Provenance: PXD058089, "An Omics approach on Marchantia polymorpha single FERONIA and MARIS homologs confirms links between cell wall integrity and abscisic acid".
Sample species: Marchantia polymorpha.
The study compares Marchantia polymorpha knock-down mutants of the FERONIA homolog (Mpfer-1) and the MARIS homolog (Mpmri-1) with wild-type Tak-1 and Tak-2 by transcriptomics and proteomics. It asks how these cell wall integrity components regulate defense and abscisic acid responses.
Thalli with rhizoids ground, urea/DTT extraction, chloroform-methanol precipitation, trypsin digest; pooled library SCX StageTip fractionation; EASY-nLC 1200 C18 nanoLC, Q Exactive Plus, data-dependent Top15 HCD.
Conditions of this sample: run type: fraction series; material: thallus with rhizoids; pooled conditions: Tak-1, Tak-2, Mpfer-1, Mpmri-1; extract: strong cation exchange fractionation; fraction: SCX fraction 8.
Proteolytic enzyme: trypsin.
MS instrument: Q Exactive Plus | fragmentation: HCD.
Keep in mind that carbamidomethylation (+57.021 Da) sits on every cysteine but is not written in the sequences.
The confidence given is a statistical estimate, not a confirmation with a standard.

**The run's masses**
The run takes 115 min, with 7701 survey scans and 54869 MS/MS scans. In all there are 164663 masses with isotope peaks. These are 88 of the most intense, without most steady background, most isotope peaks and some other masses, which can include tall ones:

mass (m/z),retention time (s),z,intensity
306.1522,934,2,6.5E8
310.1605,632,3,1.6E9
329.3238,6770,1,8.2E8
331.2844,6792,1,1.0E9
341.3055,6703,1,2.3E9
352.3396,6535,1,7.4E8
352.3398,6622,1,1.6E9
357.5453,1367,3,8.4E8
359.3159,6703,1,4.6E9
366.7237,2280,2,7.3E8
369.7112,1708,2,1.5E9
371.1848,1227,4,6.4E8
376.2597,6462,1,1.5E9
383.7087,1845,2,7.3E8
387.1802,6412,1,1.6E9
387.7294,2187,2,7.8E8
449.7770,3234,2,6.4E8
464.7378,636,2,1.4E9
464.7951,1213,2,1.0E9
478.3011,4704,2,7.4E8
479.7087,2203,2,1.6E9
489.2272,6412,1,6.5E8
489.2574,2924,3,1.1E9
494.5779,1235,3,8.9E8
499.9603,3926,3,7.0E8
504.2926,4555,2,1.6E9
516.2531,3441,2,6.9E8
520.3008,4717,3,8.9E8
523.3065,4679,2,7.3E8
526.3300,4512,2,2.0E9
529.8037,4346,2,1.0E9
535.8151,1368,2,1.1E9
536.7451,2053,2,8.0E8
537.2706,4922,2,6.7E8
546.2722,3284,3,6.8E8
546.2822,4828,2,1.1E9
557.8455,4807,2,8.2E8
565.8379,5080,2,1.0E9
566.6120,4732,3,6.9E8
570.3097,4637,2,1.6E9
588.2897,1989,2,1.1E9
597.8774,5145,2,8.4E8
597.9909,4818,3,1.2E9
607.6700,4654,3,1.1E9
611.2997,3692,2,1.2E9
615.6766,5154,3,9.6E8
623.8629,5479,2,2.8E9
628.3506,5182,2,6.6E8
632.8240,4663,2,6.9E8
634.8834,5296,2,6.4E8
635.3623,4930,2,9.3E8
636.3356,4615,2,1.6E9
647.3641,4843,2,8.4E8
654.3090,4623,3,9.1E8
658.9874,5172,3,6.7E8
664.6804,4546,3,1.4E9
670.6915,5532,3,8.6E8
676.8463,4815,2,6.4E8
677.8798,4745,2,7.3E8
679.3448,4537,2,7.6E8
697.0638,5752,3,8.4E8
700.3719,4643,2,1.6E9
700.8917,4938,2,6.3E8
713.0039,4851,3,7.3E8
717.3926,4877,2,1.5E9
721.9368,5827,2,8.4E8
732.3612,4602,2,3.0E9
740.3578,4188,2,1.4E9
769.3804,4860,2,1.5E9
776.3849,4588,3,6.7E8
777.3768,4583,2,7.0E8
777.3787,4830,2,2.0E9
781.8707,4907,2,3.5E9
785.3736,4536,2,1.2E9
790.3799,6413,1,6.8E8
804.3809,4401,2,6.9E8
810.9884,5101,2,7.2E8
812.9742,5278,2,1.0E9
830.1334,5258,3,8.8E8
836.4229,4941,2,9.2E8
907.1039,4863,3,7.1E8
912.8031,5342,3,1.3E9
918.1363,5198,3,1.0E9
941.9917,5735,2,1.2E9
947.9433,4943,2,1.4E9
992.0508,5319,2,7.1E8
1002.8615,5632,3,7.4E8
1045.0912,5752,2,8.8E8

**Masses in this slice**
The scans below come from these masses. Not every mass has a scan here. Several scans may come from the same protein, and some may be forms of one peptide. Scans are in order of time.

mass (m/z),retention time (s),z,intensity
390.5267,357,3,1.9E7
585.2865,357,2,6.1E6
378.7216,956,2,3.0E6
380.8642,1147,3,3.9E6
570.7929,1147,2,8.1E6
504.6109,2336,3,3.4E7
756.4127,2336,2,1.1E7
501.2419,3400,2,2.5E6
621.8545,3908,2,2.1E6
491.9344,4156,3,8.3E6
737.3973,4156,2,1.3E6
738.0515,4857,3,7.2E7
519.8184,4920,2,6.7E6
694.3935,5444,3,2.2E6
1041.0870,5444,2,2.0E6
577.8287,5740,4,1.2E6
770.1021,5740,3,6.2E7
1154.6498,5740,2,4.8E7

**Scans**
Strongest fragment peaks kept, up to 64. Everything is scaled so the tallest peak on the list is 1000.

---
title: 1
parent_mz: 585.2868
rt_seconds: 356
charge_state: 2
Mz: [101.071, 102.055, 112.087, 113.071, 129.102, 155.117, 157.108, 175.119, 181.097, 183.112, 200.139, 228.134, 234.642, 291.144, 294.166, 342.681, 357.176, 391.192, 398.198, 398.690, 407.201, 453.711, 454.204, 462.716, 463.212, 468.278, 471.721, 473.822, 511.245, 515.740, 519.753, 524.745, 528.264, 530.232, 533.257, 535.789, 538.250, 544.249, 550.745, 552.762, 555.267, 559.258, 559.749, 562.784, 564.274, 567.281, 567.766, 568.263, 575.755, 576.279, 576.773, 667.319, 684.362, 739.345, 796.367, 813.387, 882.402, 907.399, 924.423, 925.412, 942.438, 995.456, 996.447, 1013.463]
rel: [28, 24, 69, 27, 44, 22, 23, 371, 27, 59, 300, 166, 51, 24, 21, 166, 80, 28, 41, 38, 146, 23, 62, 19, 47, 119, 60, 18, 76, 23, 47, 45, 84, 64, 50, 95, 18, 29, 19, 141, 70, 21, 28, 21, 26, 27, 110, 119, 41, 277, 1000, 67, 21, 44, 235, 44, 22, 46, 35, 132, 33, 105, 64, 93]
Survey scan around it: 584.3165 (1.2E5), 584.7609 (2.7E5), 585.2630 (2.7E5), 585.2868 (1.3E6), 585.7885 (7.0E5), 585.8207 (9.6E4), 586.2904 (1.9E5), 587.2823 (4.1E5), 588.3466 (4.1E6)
Call: NLEESEHRR, 99%
Source protein: 5-methyltetrahydropteroyltriglutamate--homocysteine S-methyltransferase (Mp_1g04570, A0AAF6ALH6)
Interpreted peaks: 175.119 (y1+); 468.278 (y3+); 342.681 (y5++); 813.387 (y6+); 407.201 (y6++); 942.438 (y7+); 471.721 (y7++); 528.264 (y8++); 228.134 (b2+); 357.176 (b3+); 995.456 (b8+); 157.108 (y1-H2O+); 796.367 (y6-NH3+); 398.198 (y6-H2O++); 398.690 (y6-NH3++); 924.423 (y7-H2O+); 925.412 (y7-NH3+); 462.716 (y7-H2O++); 463.212 (y7-NH3++); 519.753 (y8-NH3++); 200.139 (a2+); 576.279 (precursor-H2O++); 576.773 (precursor-NH3++); 294.166 (internal-HR); 102.055 (immonium E); 112.087 (immonium R-NH3)

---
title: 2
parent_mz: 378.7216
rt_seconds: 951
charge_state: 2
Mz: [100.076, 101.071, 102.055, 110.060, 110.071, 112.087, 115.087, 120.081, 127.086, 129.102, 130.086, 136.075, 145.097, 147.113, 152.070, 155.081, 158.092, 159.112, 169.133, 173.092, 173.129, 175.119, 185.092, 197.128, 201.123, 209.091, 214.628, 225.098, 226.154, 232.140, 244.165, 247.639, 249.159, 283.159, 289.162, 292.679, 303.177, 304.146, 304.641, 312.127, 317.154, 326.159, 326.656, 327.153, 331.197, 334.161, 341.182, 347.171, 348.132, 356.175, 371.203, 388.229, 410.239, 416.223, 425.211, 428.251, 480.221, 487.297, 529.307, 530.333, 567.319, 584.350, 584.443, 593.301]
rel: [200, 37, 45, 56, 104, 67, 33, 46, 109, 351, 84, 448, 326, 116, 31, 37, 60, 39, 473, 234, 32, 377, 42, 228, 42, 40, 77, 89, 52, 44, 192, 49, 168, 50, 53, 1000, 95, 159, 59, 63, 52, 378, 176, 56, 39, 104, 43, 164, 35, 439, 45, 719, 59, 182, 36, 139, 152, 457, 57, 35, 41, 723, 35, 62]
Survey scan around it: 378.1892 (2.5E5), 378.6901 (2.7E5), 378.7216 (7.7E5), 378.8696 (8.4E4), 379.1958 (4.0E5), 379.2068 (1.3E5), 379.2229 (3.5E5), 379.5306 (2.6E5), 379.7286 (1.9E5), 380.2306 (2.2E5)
Call: ATPVVNR, 95%
Source protein: 5-methyltetrahydropteroyltriglutamate--homocysteine S-methyltransferase (Mp_1g04570, A0AAF6ALH6)
Interpreted peaks: 175.119 (y1+); 289.162 (y2+); 388.229 (y3+); 487.297 (y4+); 584.350 (y5+); 292.679 (y5++); 173.092 (b2+); 158.092 (y1-NH3+); 371.203 (y3-NH3+); 567.319 (y5-NH3+); 155.081 (b2-H2O+); 145.097 (a2+); 169.133 (internal-PV-CO); 197.128 (internal-PV); 410.239 (internal-PVVN); 112.087 (immonium R-NH3)

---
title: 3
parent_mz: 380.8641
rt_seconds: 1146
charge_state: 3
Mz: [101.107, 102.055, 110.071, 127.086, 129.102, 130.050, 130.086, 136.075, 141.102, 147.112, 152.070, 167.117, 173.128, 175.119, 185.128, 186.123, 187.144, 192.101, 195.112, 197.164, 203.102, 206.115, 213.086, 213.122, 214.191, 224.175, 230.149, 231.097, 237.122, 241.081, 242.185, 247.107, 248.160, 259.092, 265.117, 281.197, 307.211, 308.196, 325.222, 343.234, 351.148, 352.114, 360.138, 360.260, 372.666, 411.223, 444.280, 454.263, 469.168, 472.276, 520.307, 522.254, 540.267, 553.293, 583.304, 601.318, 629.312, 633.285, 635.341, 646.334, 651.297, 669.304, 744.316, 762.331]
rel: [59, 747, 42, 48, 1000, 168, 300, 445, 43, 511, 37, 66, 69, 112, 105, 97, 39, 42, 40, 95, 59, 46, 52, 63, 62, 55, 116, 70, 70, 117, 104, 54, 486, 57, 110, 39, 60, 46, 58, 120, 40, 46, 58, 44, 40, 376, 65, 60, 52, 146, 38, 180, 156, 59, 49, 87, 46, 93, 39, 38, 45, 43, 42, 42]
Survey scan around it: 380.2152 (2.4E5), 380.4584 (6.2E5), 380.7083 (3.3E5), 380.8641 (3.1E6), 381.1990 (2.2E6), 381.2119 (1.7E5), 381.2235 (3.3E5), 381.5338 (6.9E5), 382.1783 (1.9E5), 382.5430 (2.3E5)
Call: KITEEEYTK, 99%
Source protein: 5-methyltetrahydropteroyltriglutamate--homocysteine S-methyltransferase (Mp_1g04570, A0AAF6ALH6)
Interpreted peaks: 147.112 (y1+); 248.160 (y2+); 411.223 (y3+); 206.115 (y3++); 540.267 (y4+); 669.304 (y5+); 242.185 (b2+); 343.234 (b3+); 472.276 (b4+); 601.318 (b5+); 129.102 (y1-H2O+); 130.086 (y1-NH3+); 230.149 (y2-H2O+); 522.254 (y4-H2O+); 651.297 (y5-H2O+); 224.175 (b2-H2O+); 325.222 (b3-H2O+); 454.263 (b4-H2O+); 583.304 (b5-H2O+); 101.107 (a1+); 214.191 (a2+); 444.280 (a4+); 203.102 (internal-TE-CO); 213.086 (internal-TE-H2O); 231.097 (internal-TE); 237.122 (internal-YT-CO); 241.081 (internal-EE-H2O); 247.107 (internal-YT-H2O); 259.092 (internal-EE); 265.117 (internal-YT); 360.138 (internal-TEE); 102.055 (immonium E); 136.075 (immonium Y)

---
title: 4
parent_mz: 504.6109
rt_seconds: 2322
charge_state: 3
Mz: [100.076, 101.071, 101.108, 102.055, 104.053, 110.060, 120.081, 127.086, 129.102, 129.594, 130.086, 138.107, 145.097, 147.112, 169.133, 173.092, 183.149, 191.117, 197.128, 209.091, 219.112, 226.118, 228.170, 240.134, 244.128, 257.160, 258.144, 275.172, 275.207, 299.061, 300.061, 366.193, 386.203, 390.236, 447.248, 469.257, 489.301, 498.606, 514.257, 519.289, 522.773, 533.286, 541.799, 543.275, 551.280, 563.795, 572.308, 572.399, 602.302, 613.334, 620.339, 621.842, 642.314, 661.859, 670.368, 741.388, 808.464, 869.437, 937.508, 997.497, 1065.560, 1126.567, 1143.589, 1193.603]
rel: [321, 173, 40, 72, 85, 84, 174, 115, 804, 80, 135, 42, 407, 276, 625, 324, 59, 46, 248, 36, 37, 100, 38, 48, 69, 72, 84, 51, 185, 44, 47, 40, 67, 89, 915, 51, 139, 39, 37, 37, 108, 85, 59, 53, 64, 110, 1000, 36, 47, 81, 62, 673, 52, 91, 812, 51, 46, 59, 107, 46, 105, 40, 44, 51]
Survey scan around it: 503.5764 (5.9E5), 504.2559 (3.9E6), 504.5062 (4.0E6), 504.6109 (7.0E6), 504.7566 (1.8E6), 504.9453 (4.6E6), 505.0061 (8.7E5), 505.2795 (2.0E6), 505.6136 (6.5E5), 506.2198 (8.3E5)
Call: ATPVVNRLEEQQK, 99%
Source protein: 5-methyltetrahydropteroyltriglutamate--homocysteine S-methyltransferase (Mp_1g04570, A0AAF6ALH6)
Interpreted peaks: 147.112 (y1+); 275.172 (y2+); 522.773 (y8++); 572.308 (y9++); 621.842 (y10++); 670.368 (y11++); 447.248 (y11+++); 173.092 (b2+); 129.102 (y1-H2O+); 130.086 (y1-NH3+); 257.160 (y2-H2O+); 258.144 (y2-NH3+); 386.203 (y3-NH3+); 514.257 (y4-H2O+); 563.795 (y9-NH3++); 613.334 (y10-NH3++); 661.859 (y11-NH3++); 145.097 (a2+); 498.606 (precursor-H2O+++); 169.133 (internal-PV-CO); 197.128 (internal-PV); 101.071 (immonium Q); 101.108 (immonium K); 102.055 (immonium E)

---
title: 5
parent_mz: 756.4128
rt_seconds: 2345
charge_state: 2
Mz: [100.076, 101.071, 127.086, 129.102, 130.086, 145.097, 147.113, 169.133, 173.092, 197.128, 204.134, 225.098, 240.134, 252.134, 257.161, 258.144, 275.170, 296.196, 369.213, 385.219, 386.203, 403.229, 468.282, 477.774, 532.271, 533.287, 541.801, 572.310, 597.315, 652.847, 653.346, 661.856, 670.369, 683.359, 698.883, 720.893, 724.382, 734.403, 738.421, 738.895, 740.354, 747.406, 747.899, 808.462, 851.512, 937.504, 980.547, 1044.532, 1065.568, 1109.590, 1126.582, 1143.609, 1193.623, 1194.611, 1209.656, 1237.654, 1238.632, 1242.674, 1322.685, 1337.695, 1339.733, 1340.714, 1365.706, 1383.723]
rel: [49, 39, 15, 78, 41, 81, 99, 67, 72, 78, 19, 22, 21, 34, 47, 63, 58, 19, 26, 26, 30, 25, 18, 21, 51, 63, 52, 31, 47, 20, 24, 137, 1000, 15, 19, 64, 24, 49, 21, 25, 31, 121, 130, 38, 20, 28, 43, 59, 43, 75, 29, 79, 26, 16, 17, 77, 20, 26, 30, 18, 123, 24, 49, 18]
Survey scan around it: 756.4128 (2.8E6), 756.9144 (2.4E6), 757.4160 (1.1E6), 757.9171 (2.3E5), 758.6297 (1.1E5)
Same neutral mass as scan 4, at another charge and at about the same time. The peaks in common include that scan's b2+, y1+, y2+, y9++ and y11++.
Call: ATPVVNRLEEQQK, 99%
Source protein: 5-methyltetrahydropteroyltriglutamate--homocysteine S-methyltransferase (Mp_1g04570, A0AAF6ALH6)
Interpreted peaks: 147.113 (y1+); 275.170 (y2+); 403.229 (y3+); 532.271 (y4+); 1044.532 (y8+); 1143.609 (y9+); 572.310 (y9++); 1242.674 (y10+); 1339.733 (y11+); 670.369 (y11++); 720.893 (y12++); 173.092 (b2+); 369.213 (b4+); 468.282 (b5+); 738.421 (b7+); 851.512 (b8+); 980.547 (b9+); 1109.590 (b10+); 1237.654 (b11+); 1365.706 (b12+); 683.359 (b12++); 129.102 (y1-H2O+); 130.086 (y1-NH3+); 257.161 (y2-H2O+); 258.144 (y2-NH3+); 385.219 (y3-H2O+); 386.203 (y3-NH3+); 1126.582 (y9-NH3+); 1322.685 (y11-NH3+); 661.856 (y11-NH3++); 252.134 (b3-H2O+); 145.097 (a2+); 1209.656 (a11+); 747.406 (precursor-H2O++); 747.899 (precursor-NH3++); 169.133 (internal-PV-CO); 197.128 (internal-PV); 296.196 (internal-PVV); 101.071 (immonium Q)

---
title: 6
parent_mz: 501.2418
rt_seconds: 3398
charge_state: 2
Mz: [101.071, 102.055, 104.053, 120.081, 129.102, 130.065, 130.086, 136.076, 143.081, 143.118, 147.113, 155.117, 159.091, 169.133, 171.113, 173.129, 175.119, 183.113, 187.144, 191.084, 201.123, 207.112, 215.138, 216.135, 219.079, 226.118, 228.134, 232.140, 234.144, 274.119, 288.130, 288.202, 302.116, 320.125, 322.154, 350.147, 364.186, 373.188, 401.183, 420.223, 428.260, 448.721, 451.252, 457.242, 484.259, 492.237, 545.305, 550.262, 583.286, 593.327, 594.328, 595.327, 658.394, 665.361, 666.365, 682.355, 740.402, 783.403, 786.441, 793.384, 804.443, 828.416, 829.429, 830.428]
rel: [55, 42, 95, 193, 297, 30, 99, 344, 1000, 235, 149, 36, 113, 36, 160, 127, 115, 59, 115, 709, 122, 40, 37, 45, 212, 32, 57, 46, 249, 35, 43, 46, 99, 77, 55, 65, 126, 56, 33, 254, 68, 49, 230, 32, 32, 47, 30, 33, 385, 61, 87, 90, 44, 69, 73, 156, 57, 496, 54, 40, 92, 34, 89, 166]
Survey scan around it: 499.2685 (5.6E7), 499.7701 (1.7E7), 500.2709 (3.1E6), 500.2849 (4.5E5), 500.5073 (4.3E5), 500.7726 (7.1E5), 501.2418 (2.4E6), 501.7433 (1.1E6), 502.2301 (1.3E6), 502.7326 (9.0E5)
Call: SMTVYWSK, 99%
Source protein: 5-methyltetrahydropteroyltriglutamate--homocysteine S-methyltransferase (Mp_1g04570, A0AAF6ALH6)
Interpreted peaks: 147.113 (y1+); 234.144 (y2+); 420.223 (y3+); 583.286 (y4+); 682.355 (y5+); 783.403 (y6+); 219.079 (b2+); 320.125 (b3+); 129.102 (y1-H2O+); 130.086 (y1-NH3+); 216.135 (y2-H2O+); 448.721 (y7-H2O++); 302.116 (b3-H2O+); 401.183 (b4-H2O+); 191.084 (a2+); 492.237 (precursor-H2O++); 173.129 (internal-TV-CO); 183.113 (internal-TV-H2O); 201.123 (internal-TV); 274.119 (internal-WS); 322.154 (internal-YW-CO); 350.147 (internal-YW); 364.186 (internal-TVY); 550.262 (internal-TVYW); 104.053 (immonium M); 136.076 (immonium Y); 159.091 (immonium W)

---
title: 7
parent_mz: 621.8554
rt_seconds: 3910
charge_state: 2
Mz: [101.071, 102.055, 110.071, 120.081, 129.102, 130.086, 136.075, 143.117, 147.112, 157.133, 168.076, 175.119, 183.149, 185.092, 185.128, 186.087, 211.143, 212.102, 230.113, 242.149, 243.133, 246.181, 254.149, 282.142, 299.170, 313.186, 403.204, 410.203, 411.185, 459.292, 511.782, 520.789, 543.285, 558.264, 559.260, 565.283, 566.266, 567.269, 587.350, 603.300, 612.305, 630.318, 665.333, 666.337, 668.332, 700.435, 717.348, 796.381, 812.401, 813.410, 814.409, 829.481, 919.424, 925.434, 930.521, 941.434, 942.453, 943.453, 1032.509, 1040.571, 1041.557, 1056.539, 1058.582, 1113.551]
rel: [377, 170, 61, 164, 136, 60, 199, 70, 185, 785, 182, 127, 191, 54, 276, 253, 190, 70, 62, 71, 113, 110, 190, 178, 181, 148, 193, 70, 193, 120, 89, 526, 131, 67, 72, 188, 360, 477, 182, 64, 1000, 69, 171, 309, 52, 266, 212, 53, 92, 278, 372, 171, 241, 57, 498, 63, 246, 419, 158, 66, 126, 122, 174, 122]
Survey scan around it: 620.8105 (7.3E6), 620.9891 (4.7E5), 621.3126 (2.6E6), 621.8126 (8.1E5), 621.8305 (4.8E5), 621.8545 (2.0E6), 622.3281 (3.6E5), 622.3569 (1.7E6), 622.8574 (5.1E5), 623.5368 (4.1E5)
Call: AIQTEIQNVVK, 99%
Source protein: 5-methyltetrahydropteroyltriglutamate--homocysteine S-methyltransferase (Mp_1g04570, A0AAF6ALH6)
Interpreted peaks: 147.112 (y1+); 246.181 (y2+); 459.292 (y4+); 587.350 (y5+); 700.435 (y6+); 829.481 (y7+); 930.521 (y8+); 1058.582 (y9+); 185.128 (b2+); 313.186 (b3+); 129.102 (y1-H2O+); 130.086 (y1-NH3+); 1040.571 (y9-H2O+); 1041.557 (y9-NH3+); 520.789 (y9-H2O++); 157.133 (a2+); 101.071 (immonium Q); 102.055 (immonium E)
Further peaks fit a co-eluting peptide: QGIEFVYGNGR, 2+, precursor 620.31. Ions: 175.119 (y1+); 186.087 (b2+); 299.170 (b3+); 403.204 (y4+); 566.266 (y5+); 665.333 (y6+); 812.401 (y7+)

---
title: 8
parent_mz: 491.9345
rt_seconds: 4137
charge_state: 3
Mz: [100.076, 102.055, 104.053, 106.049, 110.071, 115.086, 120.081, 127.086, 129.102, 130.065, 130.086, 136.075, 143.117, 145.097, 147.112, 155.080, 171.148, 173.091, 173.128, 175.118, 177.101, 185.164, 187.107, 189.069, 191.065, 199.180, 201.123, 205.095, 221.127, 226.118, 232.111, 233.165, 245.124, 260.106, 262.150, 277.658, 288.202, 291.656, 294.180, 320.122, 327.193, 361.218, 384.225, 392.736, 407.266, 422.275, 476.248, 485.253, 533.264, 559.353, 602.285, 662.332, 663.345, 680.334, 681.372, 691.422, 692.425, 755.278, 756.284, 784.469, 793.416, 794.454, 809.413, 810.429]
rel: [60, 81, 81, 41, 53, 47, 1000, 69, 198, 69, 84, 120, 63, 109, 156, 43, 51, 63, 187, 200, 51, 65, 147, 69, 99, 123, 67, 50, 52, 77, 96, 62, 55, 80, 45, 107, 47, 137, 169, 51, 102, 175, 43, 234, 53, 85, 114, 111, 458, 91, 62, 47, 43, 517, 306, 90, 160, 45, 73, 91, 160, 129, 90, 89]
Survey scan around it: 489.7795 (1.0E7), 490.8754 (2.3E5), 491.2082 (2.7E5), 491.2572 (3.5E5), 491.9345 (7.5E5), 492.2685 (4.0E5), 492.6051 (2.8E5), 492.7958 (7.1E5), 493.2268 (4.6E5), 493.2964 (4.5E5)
Call: CVKPPVIFGDVSR, 99%
Source protein: 5-methyltetrahydropteroyltriglutamate--homocysteine S-methyltransferase (Mp_1g04570, A0AAF6ALH6)
Interpreted peaks: 175.118 (y1+); 262.150 (y2+); 361.218 (y3+); 476.248 (y4+); 533.264 (y5+); 680.334 (y6+); 793.416 (y7+); 260.106 (b2+); 485.253 (b4+); 291.656 (b5++); 681.372 (b6+); 794.454 (b7+); 245.124 (y2-NH3+); 232.111 (a2+); 177.101 (internal-FG-CO); 187.107 (internal-VS); 205.095 (internal-FG); 294.180 (internal-PPV); 320.122 (internal-FGD); 407.266 (internal-PPVI); 422.275 (internal-VKPP); 120.081 (immonium F)

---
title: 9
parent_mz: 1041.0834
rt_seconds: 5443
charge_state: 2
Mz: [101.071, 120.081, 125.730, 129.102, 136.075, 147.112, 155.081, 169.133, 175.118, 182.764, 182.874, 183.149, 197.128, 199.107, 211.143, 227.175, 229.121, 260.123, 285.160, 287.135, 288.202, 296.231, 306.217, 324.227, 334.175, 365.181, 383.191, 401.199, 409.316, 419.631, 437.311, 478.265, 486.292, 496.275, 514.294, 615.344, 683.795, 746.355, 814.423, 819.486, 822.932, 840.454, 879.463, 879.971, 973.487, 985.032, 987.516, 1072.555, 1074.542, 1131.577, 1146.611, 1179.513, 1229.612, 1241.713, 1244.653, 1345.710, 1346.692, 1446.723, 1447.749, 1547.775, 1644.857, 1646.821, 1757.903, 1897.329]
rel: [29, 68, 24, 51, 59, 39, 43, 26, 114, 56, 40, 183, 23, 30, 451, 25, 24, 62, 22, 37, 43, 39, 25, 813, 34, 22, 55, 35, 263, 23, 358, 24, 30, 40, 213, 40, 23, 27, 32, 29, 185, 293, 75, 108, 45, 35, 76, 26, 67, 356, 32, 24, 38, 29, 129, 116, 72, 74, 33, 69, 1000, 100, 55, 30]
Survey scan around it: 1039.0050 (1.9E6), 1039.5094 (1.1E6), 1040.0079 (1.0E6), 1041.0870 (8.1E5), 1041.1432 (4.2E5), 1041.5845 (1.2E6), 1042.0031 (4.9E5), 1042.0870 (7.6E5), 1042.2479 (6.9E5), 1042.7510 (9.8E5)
Call: LPILPTTTIGSFPQTPELR, 99%
Source protein: 5-methyltetrahydropteroyltriglutamate--homocysteine S-methyltransferase (Mp_1g04570, A0AAF6ALH6)
Interpreted peaks: 175.118 (y1+); 288.202 (y2+); 514.294 (y4+); 615.344 (y5+); 840.454 (y7+); 987.516 (y8+); 1131.577 (y10+); 1244.653 (y11+); 1345.710 (y12+); 1644.857 (y15+); 822.932 (y15++); 211.143 (b2+); 324.227 (b3+); 437.311 (b4+); 1241.713 (b12+); 814.423 (y15-NH3++); 306.217 (b3-H2O+); 819.486 (b8-H2O+); 183.149 (a2+); 296.231 (a3+); 409.316 (a4+); 199.107 (internal-PT); 227.175 (internal-IL); 401.199 (internal-PTTT); 101.071 (immonium Q); 120.081 (immonium F)

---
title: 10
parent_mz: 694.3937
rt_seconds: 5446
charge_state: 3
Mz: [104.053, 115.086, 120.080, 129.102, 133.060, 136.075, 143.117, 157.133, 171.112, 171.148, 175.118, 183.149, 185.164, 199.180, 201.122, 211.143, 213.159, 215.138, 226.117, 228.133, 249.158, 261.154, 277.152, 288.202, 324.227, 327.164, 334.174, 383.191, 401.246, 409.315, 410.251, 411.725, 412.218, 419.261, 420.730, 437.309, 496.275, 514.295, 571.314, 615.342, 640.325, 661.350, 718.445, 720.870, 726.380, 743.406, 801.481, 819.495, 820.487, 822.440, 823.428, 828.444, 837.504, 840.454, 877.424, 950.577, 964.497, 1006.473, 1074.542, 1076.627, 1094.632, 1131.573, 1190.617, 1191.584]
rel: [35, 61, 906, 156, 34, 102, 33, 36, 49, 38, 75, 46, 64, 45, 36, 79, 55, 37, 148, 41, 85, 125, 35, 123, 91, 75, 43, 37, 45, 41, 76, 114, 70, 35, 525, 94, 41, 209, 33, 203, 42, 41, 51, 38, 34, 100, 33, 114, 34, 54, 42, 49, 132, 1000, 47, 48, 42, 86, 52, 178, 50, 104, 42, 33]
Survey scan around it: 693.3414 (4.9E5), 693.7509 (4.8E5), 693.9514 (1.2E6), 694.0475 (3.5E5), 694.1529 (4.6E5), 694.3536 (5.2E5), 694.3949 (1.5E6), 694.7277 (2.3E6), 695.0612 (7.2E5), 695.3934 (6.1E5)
The same neutral mass as scan 9, at another charge and at about the same time. Recurring here: that scan's b3+, b4+, y1+, y2+, y4+, y5+, y7+ and y10+.
Call: LPILPTTTIGSFPQTPELR, 99%
Source protein: 5-methyltetrahydropteroyltriglutamate--homocysteine S-methyltransferase (Mp_1g04570, A0AAF6ALH6)
Interpreted peaks: 175.118 (y1+); 288.202 (y2+); 514.295 (y4+); 615.342 (y5+); 743.406 (y6+); 840.454 (y7+); 420.730 (y7++); 1074.542 (y9+); 1131.573 (y10+); 211.143 (b2+); 324.227 (b3+); 437.309 (b4+); 837.504 (b8+); 950.577 (b9+); 1094.632 (b11+); 726.380 (y6-NH3+); 822.440 (y7-H2O+); 823.428 (y7-NH3+); 411.725 (y7-H2O++); 412.218 (y7-NH3++); 718.445 (b7-H2O+); 819.495 (b8-H2O+); 1076.627 (b11-H2O+); 183.149 (a2+); 409.315 (a4+); 143.117 (internal-IG-CO); 171.112 (internal-IG); 215.138 (internal-TI); 226.117 (internal-PQ); 327.164 (internal-PQT); 120.080 (immonium F)

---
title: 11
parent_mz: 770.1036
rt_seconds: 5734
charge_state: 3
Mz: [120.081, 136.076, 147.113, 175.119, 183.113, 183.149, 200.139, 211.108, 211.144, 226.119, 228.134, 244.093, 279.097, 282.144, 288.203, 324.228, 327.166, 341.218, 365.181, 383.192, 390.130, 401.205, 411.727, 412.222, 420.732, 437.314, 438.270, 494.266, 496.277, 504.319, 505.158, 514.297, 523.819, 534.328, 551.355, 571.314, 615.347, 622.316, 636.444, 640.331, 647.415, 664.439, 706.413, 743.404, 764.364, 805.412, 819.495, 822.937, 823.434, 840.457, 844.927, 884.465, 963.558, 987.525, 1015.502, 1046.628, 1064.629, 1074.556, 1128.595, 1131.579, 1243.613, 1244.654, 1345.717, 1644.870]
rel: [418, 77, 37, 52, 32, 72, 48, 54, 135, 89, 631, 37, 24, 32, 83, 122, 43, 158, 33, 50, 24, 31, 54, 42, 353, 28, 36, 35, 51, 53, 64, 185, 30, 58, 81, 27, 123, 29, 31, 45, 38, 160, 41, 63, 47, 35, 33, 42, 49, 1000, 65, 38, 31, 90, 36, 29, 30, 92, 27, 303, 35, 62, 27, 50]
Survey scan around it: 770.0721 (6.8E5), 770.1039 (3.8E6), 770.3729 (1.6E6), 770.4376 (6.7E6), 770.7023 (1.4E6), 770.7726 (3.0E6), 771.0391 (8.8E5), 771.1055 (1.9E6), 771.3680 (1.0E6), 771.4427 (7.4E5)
Compared with scan 10, the neutral mass is about 227.13 Da heavier. The peaks in common include scan 10's y2+, y4+, y5+, y6+, y7+, y7++, y9+ and y10+. Shifted by that mass: that scan's b2+ to 438.270 (b4+ here), b3+ to 551.355 (b5+ here), b4+ to 664.439 (b6+ here), b8+ to 1064.629 (b10+ here).
Call: LNLPILPTTTIGSFPQTPELR, 99%
Source protein: 5-methyltetrahydropteroyltriglutamate--homocysteine S-methyltransferase (Mp_1g04570, A0AAF6ALH6)
Interpreted peaks: 175.119 (y1+); 288.203 (y2+); 514.297 (y4+); 615.347 (y5+); 743.404 (y6+); 840.457 (y7+); 420.732 (y7++); 987.525 (y8+); 494.266 (y8++); 1074.556 (y9+); 1131.579 (y10+); 1244.654 (y11+); 1345.717 (y12+); 1644.870 (y15+); 822.937 (y15++); 228.134 (b2+); 341.218 (b3+); 438.270 (b4+); 551.355 (b5+); 664.439 (b6+); 1064.629 (b10+); 823.434 (y7-NH3+); 411.727 (y7-H2O++); 412.222 (y7-NH3++); 211.108 (b2-NH3+); 534.328 (b5-NH3+); 647.415 (b6-NH3+); 1046.628 (b10-H2O+); 200.139 (a2+); 636.444 (a6+); 183.149 (internal-LP-CO); 211.144 (internal-LP); 226.119 (internal-PQ); 324.228 (internal-LPI); 327.166 (internal-PQT); 401.205 (internal-PTTT); 437.314 (internal-LPIL); 120.081 (immonium F)

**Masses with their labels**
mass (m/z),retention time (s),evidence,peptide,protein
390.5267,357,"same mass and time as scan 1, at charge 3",NLEESEHRR,5-methyltetrahydropteroyltriglutamate--homocysteine S-methyltransferase (A0AAF6ALH6)
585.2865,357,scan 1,NLEESEHRR,5-methyltetrahydropteroyltriglutamate--homocysteine S-methyltransferase (A0AAF6ALH6)
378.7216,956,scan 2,ATPVVNR,5-methyltetrahydropteroyltriglutamate--homocysteine S-methyltransferase (A0AAF6ALH6)
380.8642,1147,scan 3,KITEEEYTK,5-methyltetrahydropteroyltriglutamate--homocysteine S-methyltransferase (A0AAF6ALH6)
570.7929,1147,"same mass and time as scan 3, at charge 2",KITEEEYTK,5-methyltetrahydropteroyltriglutamate--homocysteine S-methyltransferase (A0AAF6ALH6)
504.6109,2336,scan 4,ATPVVNRLEEQQK,5-methyltetrahydropteroyltriglutamate--homocysteine S-methyltransferase (A0AAF6ALH6)
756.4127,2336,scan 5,ATPVVNRLEEQQK,5-methyltetrahydropteroyltriglutamate--homocysteine S-methyltransferase (A0AAF6ALH6)
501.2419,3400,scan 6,SMTVYWSK,5-methyltetrahydropteroyltriglutamate--homocysteine S-methyltransferase (A0AAF6ALH6)
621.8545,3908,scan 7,AIQTEIQNVVK,5-methyltetrahydropteroyltriglutamate--homocysteine S-methyltransferase (A0AAF6ALH6)
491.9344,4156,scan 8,CVKPPVIFGDVSR,5-methyltetrahydropteroyltriglutamate--homocysteine S-methyltransferase (A0AAF6ALH6)
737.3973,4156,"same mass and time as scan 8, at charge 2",CVKPPVIFGDVSR,5-methyltetrahydropteroyltriglutamate--homocysteine S-methyltransferase (A0AAF6ALH6)
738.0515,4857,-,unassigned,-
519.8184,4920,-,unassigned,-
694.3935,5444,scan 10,LPILPTTTIGSFPQTPELR,5-methyltetrahydropteroyltriglutamate--homocysteine S-methyltransferase (A0AAF6ALH6)
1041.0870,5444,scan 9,LPILPTTTIGSFPQTPELR,5-methyltetrahydropteroyltriglutamate--homocysteine S-methyltransferase (A0AAF6ALH6)
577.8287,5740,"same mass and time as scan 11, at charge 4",LNLPILPTTTIGSFPQTPELR,5-methyltetrahydropteroyltriglutamate--homocysteine S-methyltransferase (A0AAF6ALH6)
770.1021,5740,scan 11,LNLPILPTTTIGSFPQTPELR,5-methyltetrahydropteroyltriglutamate--homocysteine S-methyltransferase (A0AAF6ALH6)
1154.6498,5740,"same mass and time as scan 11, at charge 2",LNLPILPTTTIGSFPQTPELR,5-methyltetrahydropteroyltriglutamate--homocysteine S-methyltransferase (A0AAF6ALH6)

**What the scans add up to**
- Scans 1, 2, 3, 4, 5, 6, 7, 8, 9, 10 and 11: 9 peptides of 5-methyltetrahydropteroyltriglutamate--homocysteine S-methyltransferase (Mp_1g04570, A0AAF6ALH6). These scans cover residues 484-505, 507-527, 537-556, 602-614 and 617-624 of its 845 residues.